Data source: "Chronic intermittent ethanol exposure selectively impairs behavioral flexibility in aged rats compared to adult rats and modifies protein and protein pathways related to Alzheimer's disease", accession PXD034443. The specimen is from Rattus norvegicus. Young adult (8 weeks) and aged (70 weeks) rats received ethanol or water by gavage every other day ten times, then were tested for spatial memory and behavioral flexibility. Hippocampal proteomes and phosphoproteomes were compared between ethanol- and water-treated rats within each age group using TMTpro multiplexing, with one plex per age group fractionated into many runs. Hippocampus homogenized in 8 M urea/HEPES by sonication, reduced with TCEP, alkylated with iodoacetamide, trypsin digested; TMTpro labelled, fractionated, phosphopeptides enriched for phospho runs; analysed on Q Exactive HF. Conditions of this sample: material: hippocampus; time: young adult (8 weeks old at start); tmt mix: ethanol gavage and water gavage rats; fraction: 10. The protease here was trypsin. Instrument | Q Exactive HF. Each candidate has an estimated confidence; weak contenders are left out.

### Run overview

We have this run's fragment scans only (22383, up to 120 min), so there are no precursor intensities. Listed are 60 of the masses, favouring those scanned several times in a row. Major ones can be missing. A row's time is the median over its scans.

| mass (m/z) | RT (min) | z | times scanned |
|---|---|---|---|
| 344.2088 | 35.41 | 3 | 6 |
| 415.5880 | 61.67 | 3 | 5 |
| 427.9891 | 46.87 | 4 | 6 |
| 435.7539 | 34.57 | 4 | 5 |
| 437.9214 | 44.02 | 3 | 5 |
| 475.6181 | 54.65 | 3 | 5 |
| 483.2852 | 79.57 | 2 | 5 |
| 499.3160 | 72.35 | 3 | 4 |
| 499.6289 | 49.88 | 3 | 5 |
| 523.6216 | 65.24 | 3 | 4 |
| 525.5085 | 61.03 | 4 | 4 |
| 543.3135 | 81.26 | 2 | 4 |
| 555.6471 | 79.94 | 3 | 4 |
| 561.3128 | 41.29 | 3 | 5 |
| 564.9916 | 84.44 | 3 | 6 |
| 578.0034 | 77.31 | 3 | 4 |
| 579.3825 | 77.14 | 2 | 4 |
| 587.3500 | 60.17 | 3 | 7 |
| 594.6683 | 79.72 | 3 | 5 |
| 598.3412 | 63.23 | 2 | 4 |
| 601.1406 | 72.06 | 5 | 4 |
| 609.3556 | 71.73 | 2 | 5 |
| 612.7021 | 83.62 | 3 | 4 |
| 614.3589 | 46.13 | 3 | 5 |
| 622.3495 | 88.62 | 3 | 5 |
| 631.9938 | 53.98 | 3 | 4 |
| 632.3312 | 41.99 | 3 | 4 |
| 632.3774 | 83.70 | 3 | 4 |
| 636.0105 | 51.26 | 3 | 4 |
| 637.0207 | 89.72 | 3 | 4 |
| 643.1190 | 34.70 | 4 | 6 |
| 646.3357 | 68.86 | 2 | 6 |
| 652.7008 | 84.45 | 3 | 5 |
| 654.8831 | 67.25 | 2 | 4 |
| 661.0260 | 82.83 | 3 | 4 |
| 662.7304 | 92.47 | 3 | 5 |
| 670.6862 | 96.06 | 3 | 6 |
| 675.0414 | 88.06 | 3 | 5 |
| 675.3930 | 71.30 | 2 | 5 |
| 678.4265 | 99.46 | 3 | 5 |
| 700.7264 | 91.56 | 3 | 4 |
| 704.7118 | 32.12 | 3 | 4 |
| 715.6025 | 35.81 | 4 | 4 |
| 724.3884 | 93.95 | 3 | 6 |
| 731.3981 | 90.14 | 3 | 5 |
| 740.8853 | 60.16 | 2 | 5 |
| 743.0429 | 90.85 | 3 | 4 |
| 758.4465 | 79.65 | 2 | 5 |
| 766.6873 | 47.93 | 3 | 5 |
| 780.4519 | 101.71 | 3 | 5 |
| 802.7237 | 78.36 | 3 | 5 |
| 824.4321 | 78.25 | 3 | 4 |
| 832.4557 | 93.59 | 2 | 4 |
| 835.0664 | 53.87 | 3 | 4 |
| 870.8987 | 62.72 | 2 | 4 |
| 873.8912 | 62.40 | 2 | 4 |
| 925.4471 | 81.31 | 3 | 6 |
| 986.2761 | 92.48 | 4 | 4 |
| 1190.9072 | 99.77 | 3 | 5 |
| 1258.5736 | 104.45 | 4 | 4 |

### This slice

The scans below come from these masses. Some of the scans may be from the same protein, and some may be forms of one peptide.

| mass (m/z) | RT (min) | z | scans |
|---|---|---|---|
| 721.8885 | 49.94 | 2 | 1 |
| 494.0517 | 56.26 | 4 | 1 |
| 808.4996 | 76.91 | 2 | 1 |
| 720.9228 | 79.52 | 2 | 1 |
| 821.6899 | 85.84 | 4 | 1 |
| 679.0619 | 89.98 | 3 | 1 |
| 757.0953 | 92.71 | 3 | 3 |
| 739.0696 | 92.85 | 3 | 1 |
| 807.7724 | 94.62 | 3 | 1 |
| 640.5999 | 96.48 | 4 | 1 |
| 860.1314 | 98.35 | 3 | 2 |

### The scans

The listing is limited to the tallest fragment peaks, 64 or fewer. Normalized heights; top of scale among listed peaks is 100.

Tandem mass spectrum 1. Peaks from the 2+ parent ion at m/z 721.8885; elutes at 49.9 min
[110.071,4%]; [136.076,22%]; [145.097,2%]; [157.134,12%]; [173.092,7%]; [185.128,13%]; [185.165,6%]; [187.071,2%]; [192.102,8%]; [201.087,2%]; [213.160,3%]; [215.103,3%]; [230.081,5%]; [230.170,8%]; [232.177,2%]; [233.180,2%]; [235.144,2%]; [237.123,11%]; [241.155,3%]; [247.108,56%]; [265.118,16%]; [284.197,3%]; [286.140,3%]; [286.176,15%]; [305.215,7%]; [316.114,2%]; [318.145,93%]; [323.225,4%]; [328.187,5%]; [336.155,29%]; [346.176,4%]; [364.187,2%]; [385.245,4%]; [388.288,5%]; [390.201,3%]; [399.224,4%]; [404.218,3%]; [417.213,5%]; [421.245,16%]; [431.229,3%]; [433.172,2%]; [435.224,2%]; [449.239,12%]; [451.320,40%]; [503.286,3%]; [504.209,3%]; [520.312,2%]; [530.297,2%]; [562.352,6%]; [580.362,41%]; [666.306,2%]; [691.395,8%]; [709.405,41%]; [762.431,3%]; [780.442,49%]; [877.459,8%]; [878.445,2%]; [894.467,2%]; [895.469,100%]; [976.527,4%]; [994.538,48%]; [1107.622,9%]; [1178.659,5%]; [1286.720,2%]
Candidate sequences: {"YTALVDAEEK[TMTpro]": "99%"}
Protein: ATP synthase peripheral stalk subunit d, mitochondrial (Atp5pd, P31399)
Peak assignments:
- 895.469: y5
- 318.145: b3-H2O
- 247.108: b2-H2O
- 780.442: y4
- 994.538: y6
- 580.362: y2
- 709.405: y3
- 451.320: y1
- 336.155: b3
- 136.076: immonium Y
- 421.245: a4
- 265.118: b2
- 286.176: internal TAL
- 185.128: internal AL
- 449.239: b4
- 157.134: internal AL-CO
- 237.123: a2
- 1107.622: y7
- 877.459: y5-H2O
- 691.395: y3-H2O
- 173.092: internal TA
- 305.215: whole tag
- 185.165: internal LV-CO
- 562.352: y2-H2O
- 1178.659: y8
- 328.187: internal LVD
- 385.245: internal TALV
- 976.527: y6-H2O
- 399.224: internal ALVD
- 213.160: internal LV
- 284.197: internal ALV
- 215.103: internal VD
- 286.140: internal VDA
- 762.431: y4-H2O
- 431.229: b4-H2O
- 878.445: y5-NH3
- 316.114: internal DAE
- 145.097: internal TA-CO
- 187.071: internal DA
- 201.087: internal AE
- 530.297: b5-H2O

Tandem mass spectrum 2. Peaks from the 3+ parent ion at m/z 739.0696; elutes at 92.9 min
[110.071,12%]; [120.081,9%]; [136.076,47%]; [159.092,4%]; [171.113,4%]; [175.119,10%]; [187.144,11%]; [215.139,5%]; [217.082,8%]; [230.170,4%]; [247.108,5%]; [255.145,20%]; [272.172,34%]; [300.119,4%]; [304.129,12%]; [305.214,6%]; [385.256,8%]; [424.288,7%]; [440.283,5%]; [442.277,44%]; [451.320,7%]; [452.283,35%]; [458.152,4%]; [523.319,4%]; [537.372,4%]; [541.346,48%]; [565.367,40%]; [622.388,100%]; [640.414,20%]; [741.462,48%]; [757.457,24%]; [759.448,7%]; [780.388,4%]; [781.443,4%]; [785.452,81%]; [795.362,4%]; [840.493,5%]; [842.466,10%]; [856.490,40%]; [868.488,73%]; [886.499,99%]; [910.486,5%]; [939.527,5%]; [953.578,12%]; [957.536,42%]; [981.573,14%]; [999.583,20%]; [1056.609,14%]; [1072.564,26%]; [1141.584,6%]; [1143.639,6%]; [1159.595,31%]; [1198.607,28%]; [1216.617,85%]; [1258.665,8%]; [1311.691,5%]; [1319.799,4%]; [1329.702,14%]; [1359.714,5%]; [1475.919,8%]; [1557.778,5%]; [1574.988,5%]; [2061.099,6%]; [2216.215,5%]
Candidate sequences: {"[TMTpro]-FIGYTLGSDTDTVVGLPR": "99%"}
Protein: Striatin-interacting protein 1 (Strip1, G3V8E2)
Peak assignments:
- 622.388: b3
- 886.499: b5
- 1216.617: y12
- 785.452: b4
- 868.488: b5-H2O
- 741.462: y7
- 541.346: y5
- 136.076: immonium Y
- 442.277: y4
- 957.536: y9
- 856.490: y8
- 565.367: b2
- 452.283: b1
- 272.172: y2
- 1159.595: y11
- 1198.607: y12-H2O
- 1072.564: y10
- 757.457: a4
- 640.414: y6
- 999.583: b6
- 255.145: y2-NH3
- 1056.609: b7
- 981.573: b6-H2O
- 1329.702: y13
- 187.144: internal TL-CO
- 175.119: y1
- 120.081: immonium F
- 217.082: internal DT
- 1258.665: b9
- 385.256: y3
- 424.288: a1
- 1143.639: b8
- 1141.584: y11-H2O
- 305.214: whole tag
- 1311.691: y13-H2O
- 215.139: internal TL
- 939.527: y9-H2O
- 1359.714: b10
- 1557.778: b12-H2O
- 171.113: internal IG
- 537.372: a2

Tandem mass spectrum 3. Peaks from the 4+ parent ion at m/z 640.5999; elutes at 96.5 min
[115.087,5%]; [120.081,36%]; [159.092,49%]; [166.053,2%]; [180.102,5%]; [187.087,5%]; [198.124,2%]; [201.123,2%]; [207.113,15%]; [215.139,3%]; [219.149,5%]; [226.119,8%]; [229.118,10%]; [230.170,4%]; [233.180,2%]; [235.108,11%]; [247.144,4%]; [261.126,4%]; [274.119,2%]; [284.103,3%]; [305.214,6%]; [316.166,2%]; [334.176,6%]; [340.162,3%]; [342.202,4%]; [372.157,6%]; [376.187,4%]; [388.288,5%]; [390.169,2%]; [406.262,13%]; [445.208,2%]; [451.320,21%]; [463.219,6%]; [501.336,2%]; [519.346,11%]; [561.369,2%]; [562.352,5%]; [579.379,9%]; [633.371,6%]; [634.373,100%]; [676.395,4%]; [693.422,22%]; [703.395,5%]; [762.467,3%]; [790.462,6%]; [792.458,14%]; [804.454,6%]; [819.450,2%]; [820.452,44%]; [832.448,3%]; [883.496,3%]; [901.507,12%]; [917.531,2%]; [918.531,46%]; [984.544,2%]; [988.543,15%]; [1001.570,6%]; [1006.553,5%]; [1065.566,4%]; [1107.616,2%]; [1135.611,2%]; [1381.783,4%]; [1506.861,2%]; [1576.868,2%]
Candidate sequences: {"[TMTpro]-TIDWVSFVEIM[Oxidation]PQNQK[TMTpro]": "99%"}
Protein: ATP synthase peripheral stalk subunit d, mitochondrial (Atp5pd, P31399)
Peak assignments:
- 634.373: b3
- 159.092: immonium W
- 918.531: y5
- 820.452: b4
- 120.081: immonium F
- 693.422: y3
- 451.320: y1
- 988.543: b6-H2O
- 207.113: internal SF-CO
- 792.458: a4
- 406.262: b1
- 901.507: b5-H2O
- 519.346: b2
- 235.108: internal SF
- 229.118: internal ID
- 579.379: y2
- 226.119: internal PQ
- 305.214: whole tag
- 334.176: internal VSF
- 463.219: internal SFVE
- 1001.570: y6-CH4SO
- 804.454: y4-NH3
- 372.157: internal EIM[Oxidation]-H2O
- 1006.553: b6
- 219.149: internal FV-CO
- 562.352: y2-NH3
- 1065.566: y6
- 676.395: y3-NH3
- 342.202: internal VEI
- 247.144: internal FV
- 376.187: internal FVE
- 261.126: internal IM[Oxidation]
- 340.162: internal PQN
- 390.169: internal EIM[Oxidation]
- 198.124: internal PQ-CO
- 316.166: internal VSF-H2O
- 201.123: internal ID-CO
- 1576.868: y11-CH4SO
- 1135.611: b7-H2O
- 561.369: y2-H2O
- 501.336: b2-H2O

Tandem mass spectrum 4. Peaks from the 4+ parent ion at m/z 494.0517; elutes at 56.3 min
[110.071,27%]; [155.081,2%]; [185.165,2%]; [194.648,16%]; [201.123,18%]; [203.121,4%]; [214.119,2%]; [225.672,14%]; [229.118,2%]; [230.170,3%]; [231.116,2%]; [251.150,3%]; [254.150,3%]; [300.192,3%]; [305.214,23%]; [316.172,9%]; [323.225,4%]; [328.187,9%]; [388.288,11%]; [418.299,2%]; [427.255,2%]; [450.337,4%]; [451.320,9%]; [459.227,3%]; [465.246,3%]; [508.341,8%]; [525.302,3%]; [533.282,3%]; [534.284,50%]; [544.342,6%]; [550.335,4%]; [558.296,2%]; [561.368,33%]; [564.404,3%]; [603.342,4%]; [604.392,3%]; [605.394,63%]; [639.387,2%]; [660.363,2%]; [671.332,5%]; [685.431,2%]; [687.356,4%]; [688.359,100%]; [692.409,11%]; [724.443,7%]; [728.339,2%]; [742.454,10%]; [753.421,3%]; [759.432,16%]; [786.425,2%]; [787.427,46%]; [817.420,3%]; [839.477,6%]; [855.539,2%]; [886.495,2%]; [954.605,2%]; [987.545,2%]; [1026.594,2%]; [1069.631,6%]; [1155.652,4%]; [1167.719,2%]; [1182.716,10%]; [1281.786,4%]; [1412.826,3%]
Candidate sequences: {"K[TMTpro]QMVIDVLHPGK[TMTpro]": "60%", "[TMTpro]-KQMVIDVLHPGK[TMTpro]": "35%"}
The site of the modification is ambiguous.
Protein: Small ribosomal subunit protein eS24 (Rps24, P62850)
Peak assignments for the first candidate:
- 605.394: y3
- 561.368: b2
- 110.071: immonium H
- 305.214: whole tag
- 692.409: b3
- 742.454: y4
- 1182.716: y8
- 451.320: y1
- 328.187: internal VID
- 508.341: y2
- 724.443: y4-H2O
- 1069.631: y7
- 544.342: b2-NH3
- 1281.786: y9
- 465.246: internal DVLH
- 459.227: internal MVID
- 1412.826: y10
- 753.421: b11-NH3^2
- 855.539: y5
- 954.605: y6
- 427.255: internal VIDV

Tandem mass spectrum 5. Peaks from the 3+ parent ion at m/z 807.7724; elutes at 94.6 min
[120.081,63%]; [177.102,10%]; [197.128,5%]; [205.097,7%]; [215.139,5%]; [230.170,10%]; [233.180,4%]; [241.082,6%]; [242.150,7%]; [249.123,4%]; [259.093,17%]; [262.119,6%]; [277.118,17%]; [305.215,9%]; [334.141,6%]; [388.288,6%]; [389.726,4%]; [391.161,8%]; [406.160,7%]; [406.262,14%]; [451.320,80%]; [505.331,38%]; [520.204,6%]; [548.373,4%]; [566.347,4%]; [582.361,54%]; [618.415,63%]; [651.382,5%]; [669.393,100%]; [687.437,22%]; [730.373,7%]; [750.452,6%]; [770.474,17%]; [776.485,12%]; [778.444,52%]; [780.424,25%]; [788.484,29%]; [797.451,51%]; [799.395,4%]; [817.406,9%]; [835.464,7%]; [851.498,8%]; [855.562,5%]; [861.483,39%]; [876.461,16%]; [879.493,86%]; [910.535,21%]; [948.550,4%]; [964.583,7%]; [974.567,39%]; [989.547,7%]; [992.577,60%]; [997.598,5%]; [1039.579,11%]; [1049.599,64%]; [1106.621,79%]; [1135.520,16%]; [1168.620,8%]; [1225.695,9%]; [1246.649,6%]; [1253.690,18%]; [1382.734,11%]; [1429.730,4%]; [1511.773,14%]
Candidate sequences: {"[TMTpro]-TVLC[Carbamidomethyl]TLGGFEELQSMK[TMTpro]": "99%"}
Protein: Striatin-interacting protein 1 (Strip1, G3V8E2)
Peak assignments:
- 669.393: y3
- 879.493: b5
- 451.320: y1
- 1106.621: b8
- 1049.599: b7
- 120.081: immonium F
- 618.415: b3
- 992.577: b6
- 582.361: y2
- 778.444: b4
- 797.451: y4
- 861.483: b5-H2O
- 974.567: b6-H2O
- 505.331: b2
- 780.424: y4-NH3
- 910.535: y5
- 1253.690: b9
- 277.118: internal FE
- 259.093: internal EE
- 1511.773: b11
- 406.262: b1
- 1382.734: b10
- 1039.579: y6
- 177.102: internal GF-CO
- 305.215: whole tag
- 1225.695: a9
- 1168.620: y7
- 851.498: a5
- 391.161: internal GGFE
- 205.097: internal GF
- 964.583: a6
- 406.160: internal FEE
- 242.150: internal LQ
- 262.119: internal GGF
- 241.082: internal EE-H2O
- 750.452: a4
- 334.141: internal GFE
- 651.382: y3-H2O
- 215.139: internal TL
- 197.128: internal TL-H2O
- 1429.730: y10
- 249.123: internal FE-CO

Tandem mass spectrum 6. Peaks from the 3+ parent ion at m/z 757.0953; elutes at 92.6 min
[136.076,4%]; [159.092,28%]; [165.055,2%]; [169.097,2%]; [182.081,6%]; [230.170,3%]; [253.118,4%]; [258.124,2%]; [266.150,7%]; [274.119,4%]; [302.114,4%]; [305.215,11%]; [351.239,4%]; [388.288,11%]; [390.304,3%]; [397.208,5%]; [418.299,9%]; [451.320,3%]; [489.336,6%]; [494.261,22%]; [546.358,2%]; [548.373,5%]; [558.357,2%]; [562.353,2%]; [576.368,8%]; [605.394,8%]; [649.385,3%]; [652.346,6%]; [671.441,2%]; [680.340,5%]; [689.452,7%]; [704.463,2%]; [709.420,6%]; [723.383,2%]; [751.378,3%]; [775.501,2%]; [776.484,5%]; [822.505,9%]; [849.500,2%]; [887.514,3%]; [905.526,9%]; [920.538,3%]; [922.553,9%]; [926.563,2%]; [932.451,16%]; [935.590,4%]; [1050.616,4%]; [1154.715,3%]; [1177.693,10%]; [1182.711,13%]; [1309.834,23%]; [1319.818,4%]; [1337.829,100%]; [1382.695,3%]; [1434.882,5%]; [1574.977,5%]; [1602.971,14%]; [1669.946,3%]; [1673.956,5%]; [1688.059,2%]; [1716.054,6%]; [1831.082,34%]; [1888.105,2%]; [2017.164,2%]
Candidate sequences: {"[TMTpro]-LASLSEK[TMTpro]PPAIDWAY": "99%"}
Protein: ATP synthase peripheral stalk subunit d, mitochondrial (Atp5pd, P31399)
Peak assignments:
- 1337.829: b7
- 1831.082: b12
- 159.092: immonium W
- 1309.834: a7
- 494.261: internal PPAID
- 932.451: y8
- 1602.971: b10
- 305.215: whole tag
- 418.299: b1
- 905.526: b6
- 576.368: b3
- 266.150: internal PPA
- 689.452: b4
- 489.336: b2
- 182.081: y1
- 1716.054: b11
- 1574.977: a10
- 1434.882: b8
- 776.484: b5
- 680.340: internal PPAIDW
- 397.208: internal PAID
- 548.373: a3
- 253.118: y2
- 274.119: internal DW-CO
- 136.076: immonium Y
- 1319.818: b7-H2O
- 302.114: internal DW
- 649.385: internal SEK[TMTpro]
- 887.514: b6-H2O
- 390.304: a1
- 169.097: internal PA
- 558.357: b3-H2O
- 2017.164: b13
- 671.441: b4-H2O
- 1688.059: a11
- 562.353: internal EK[TMTpro]
- 258.124: internal WA

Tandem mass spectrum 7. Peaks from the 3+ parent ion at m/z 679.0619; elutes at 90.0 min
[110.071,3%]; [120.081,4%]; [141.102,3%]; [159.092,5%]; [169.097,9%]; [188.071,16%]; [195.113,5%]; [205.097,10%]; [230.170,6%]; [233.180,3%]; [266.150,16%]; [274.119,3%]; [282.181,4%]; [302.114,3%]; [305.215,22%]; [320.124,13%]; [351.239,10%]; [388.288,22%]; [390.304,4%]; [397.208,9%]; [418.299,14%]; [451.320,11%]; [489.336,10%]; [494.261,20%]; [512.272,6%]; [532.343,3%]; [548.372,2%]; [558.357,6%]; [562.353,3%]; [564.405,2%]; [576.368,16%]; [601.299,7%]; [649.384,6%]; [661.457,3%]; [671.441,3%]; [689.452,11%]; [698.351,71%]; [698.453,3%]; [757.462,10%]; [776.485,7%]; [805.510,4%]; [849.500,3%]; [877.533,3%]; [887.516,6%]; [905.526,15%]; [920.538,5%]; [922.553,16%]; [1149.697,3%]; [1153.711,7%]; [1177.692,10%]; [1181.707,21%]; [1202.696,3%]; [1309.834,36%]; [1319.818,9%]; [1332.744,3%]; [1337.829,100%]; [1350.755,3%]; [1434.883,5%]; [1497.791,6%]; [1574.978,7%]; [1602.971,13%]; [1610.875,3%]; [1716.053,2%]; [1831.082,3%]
Against scan 6, the neutral mass is about 234.10 Da lighter. The peaks in common include that scan's b4, b5, b6, b7, b8, b10, b11 and b12. Shifted by that mass: scan 6's y8 to 698.351 (y6 here).
Candidate sequences: {"[TMTpro]-LASLSEK[TMTpro]PPAIDW": "99%"}
Protein: ATP synthase peripheral stalk subunit d, mitochondrial (Atp5pd, P31399)
Peak assignments:
- 1337.829: b7
- 698.351: y6
- 1309.834: a7
- 305.215: whole tag
- 494.261: internal PPAID
- 266.150: internal PPA
- 576.368: b3
- 905.526: b6
- 418.299: b1
- 1602.971: b10
- 320.124: y2
- 689.452: b4
- 757.462: b9-H2O^2
- 489.336: b2
- 205.097: y1
- 169.097: internal PA
- 1319.818: b7-H2O
- 397.208: internal PAID
- 776.485: b5
- 1574.978: a10
- 601.299: y5
- 649.384: internal SEK[TMTpro]
- 558.357: b3-H2O
- 887.516: b6-H2O
- 159.092: immonium W
- 1434.883: b8
- 195.113: internal PP
- 282.181: internal PAI
- 390.304: a1
- 698.453: internal K[TMTpro]PPA
- 562.353: internal EK[TMTpro]
- 1831.082: b12
- 671.441: b4-H2O
- 877.533: a6
- 141.102: internal PA-CO
- 661.457: a4
- 302.114: y2-H2O
- 1716.053: b11
- 548.372: a3

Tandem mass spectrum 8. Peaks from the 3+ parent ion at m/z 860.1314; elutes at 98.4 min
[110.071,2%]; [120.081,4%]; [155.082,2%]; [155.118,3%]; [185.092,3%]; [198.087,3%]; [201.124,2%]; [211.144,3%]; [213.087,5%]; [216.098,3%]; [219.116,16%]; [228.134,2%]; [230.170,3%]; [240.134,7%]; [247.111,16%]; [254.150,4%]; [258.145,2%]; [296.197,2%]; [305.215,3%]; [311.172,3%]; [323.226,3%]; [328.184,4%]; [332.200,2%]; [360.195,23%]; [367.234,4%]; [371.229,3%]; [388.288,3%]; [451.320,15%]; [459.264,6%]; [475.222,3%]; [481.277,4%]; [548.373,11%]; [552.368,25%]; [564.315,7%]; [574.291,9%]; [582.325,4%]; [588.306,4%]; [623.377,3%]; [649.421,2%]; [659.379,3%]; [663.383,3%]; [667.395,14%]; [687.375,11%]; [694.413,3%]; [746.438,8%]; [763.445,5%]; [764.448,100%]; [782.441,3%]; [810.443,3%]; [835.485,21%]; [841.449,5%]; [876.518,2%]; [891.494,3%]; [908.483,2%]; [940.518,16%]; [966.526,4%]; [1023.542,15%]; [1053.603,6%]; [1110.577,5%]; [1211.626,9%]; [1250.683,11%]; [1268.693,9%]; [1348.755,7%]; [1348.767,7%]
Candidate sequences: {"M[Oxidation]VLVDLPGVINTVTSGMAPDTK[TMTpro]": "99%"}
Protein: Dynamin-like GTPase OPA1, mitochondrial (Opa1, Q2TA68)
Peak assignments:
- 764.448: y4
- 552.368: y2
- 360.195: b3
- 835.485: y5
- 940.518: b9
- 247.111: b2
- 219.116: a2
- 1023.542: y7
- 451.320: y1
- 667.395: y3
- 687.375: b6
- 1250.683: b12-H2O
- 574.291: b5
- 1268.693: b12
- 1211.626: y9
- 746.438: y4-H2O
- 1053.603: b10
- 459.264: b4
- 1110.577: y8
- 841.449: b8
- 213.087: internal PD
- 582.325: internal PGVINT
- 966.526: y6
- 254.150: internal PGV
- 367.234: internal LPGV
- 481.277: internal PGVIN
- 659.379: a6
- 211.144: internal LP
- 623.377: b6-CH4SO
- 305.215: whole tag
- 198.087: internal NT-H2O
- 185.092: internal PD-CO
- 216.098: internal NT
- 228.134: internal IN
- 332.200: a3
- 201.124: internal TV
- 155.082: internal PG
- 296.197: b3-CH4SO
- 876.518: b9-CH4SO

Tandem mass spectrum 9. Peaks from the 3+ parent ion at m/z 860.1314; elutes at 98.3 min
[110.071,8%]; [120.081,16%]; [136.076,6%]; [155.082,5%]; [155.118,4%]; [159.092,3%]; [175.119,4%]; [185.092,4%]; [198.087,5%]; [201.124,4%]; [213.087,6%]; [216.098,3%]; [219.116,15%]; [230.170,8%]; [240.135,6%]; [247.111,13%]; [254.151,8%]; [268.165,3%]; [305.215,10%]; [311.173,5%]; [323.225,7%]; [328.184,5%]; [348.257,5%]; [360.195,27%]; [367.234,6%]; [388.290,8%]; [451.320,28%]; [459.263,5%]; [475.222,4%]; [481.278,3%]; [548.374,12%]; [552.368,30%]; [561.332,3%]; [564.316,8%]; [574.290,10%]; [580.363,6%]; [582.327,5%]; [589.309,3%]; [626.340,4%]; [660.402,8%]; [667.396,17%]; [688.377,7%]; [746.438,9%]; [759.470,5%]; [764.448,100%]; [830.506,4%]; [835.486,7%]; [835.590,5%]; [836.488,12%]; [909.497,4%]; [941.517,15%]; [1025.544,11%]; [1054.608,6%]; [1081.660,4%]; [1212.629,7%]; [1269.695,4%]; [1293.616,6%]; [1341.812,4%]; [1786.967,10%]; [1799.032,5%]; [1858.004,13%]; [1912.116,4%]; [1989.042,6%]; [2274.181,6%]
Same precursor as scan 8 and at about the same time. Recurring here: that scan's b3, b4, b5, y1, y2, y3, y4 and y5.
Candidate sequences: {"M[Oxidation]VLVDLPGVINTVTSGMAPDTK[TMTpro]": "90%"}
Protein: Dynamin-like GTPase OPA1, mitochondrial (Opa1, Q2TA68)
Peak assignments:
- 764.448: y4
- 552.368: y2
- 451.320: y1
- 360.195: b3
- 667.396: y3
- 219.116: a2
- 247.111: b2
- 574.290: b5
- 305.215: whole tag
- 746.438: y4-H2O
- 254.151: internal PGV
- 835.486: y5
- 367.234: internal LPGV
- 213.087: internal PD
- 459.263: b4
- 155.082: internal PG
- 582.327: internal PGVINT
- 198.087: internal NT-H2O
- 185.092: internal PD-CO
- 201.124: internal TV
- 268.165: internal LPG
- 481.278: internal PGVIN
- 216.098: internal NT

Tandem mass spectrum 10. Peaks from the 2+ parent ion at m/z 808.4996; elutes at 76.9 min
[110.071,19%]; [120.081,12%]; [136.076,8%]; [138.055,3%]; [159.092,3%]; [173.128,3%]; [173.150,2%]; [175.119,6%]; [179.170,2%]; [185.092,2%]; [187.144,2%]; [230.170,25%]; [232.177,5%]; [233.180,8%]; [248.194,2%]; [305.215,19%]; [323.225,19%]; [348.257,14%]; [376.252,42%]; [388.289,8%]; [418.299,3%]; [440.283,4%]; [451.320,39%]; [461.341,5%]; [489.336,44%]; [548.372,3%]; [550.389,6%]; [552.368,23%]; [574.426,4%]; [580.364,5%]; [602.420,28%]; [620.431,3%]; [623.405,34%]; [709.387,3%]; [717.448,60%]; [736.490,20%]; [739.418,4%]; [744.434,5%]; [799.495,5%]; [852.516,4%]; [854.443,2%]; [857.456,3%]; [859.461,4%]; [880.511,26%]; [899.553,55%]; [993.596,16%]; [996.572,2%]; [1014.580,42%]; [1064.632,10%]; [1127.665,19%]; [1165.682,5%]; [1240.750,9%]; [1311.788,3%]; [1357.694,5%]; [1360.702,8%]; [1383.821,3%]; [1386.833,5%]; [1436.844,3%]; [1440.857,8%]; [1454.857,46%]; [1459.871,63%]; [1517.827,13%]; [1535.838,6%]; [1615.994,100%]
Candidate sequences: {"[TMTpro]-LALDTSFLK[TMTpro]": "95%"}
Protein: Leiomodin-3 (Lmod3, D4A871)
Peak assignments:
- 1615.994: p
- 717.448: b4
- 899.553: y5
- 489.336: b2
- 1014.580: y6
- 451.320: y1
- 602.420: b3
- 305.215: whole tag
- 1127.665: y7
- 120.081: immonium F
- 461.341: a2
- 1165.682: b8
- 799.495: p-H2O^2
- 574.426: a3
- 418.299: b1
- 996.572: y6-H2O

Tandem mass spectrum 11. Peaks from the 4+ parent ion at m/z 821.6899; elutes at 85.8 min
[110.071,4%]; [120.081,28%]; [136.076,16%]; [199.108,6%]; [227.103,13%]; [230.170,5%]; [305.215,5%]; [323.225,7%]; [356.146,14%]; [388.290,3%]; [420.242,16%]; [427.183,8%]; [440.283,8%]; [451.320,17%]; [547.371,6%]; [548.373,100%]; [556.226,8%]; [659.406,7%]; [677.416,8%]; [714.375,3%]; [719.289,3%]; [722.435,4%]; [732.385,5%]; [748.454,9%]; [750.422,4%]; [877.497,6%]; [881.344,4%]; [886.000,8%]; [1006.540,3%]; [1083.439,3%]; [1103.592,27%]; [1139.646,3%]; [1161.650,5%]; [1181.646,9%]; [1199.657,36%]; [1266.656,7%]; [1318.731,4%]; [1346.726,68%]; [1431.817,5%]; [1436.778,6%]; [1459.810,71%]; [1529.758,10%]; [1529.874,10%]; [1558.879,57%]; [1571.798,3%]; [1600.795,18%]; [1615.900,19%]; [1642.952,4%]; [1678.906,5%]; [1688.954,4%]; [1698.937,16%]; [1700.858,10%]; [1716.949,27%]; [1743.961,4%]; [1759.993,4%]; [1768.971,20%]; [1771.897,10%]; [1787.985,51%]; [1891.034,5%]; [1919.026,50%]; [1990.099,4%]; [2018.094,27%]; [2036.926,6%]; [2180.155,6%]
Candidate sequences: unidentified

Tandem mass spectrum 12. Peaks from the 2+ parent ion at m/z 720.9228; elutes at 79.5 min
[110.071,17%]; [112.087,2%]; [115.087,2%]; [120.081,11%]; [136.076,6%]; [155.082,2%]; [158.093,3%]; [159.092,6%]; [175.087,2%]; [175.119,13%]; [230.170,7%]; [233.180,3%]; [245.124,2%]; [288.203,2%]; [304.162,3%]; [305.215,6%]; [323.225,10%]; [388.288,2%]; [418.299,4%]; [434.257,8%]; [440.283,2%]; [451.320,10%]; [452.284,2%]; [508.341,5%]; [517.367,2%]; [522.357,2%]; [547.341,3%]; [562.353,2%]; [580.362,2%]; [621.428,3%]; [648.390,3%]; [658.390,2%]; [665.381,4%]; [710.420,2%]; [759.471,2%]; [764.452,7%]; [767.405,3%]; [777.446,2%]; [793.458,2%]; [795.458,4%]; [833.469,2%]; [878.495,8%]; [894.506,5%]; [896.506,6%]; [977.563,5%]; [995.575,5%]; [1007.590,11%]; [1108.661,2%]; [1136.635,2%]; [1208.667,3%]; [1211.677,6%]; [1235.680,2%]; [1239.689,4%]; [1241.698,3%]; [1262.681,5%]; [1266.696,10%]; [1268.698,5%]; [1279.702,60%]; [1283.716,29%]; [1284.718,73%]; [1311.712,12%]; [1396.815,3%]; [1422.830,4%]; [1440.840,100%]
Candidate sequences: {"[TMTpro]-EITFTVLASR": "99%"}
Protein: Intercellular adhesion molecule 1 (Icam1, Q00238)
Peak assignments:
- 1440.840: p
- 175.119: y1
- 120.081: immonium F
- 1007.590: y9
- 434.257: b1
- 878.495: b5-H2O
- 305.215: whole tag
- 896.506: b5
- 894.506: y8
- 977.563: b6-H2O
- 995.575: b6
- 795.458: b4
- 547.341: b2
- 648.390: b3
- 158.093: y1-NH3
- 1108.661: b7
- 793.458: y7
- 245.124: y2-NH3
- 777.446: b4-H2O
- 112.087: immonium R-NH3

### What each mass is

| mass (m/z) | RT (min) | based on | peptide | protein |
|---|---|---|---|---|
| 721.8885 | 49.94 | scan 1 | YTALVDAEEK[TMTpro] | Atp5pd |
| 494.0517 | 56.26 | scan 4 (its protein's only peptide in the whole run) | K[TMTpro]QMVIDVLHPGK[TMTpro] (site uncertain) | Rps24 (rests on one peptide) |
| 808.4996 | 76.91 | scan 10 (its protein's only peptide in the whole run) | [TMTpro]-LALDTSFLK[TMTpro] | Lmod3 (rests on one peptide) |
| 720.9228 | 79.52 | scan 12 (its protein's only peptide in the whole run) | [TMTpro]-EITFTVLASR | Icam1 (rests on one peptide) |
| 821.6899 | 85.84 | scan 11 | unlabelled | - |
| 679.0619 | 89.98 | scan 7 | [TMTpro]-LASLSEK[TMTpro]PPAIDW | Atp5pd |
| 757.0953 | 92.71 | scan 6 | [TMTpro]-LASLSEK[TMTpro]PPAIDWAY | Atp5pd |
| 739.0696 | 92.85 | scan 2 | [TMTpro]-FIGYTLGSDTDTVVGLPR | Strip1 |
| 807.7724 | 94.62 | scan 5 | [TMTpro]-TVLC[Carbamidomethyl]TLGGFEELQSMK[TMTpro] | Strip1 |
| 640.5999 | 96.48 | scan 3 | [TMTpro]-TIDWVSFVEIM[Oxidation]PQNQK[TMTpro] | Atp5pd |
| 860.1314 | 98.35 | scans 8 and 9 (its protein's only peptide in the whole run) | M[Oxidation]VLVDLPGVINTVTSGMAPDTK[TMTpro] | Opa1 (rests on one peptide) |

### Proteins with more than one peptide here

- Scans 1, 3, 6 and 7: 4 peptides of ATP synthase peripheral stalk subunit d, mitochondrial (Atp5pd, P31399). These scans cover residues 10-25, 42-56 and 86-95 of its 161 residues.
- Scans 2 and 5: 2 peptides of Striatin-interacting protein 1 (Strip1, G3V8E2). These scans cover residues 348-363 and 499-516 of its 892 residues.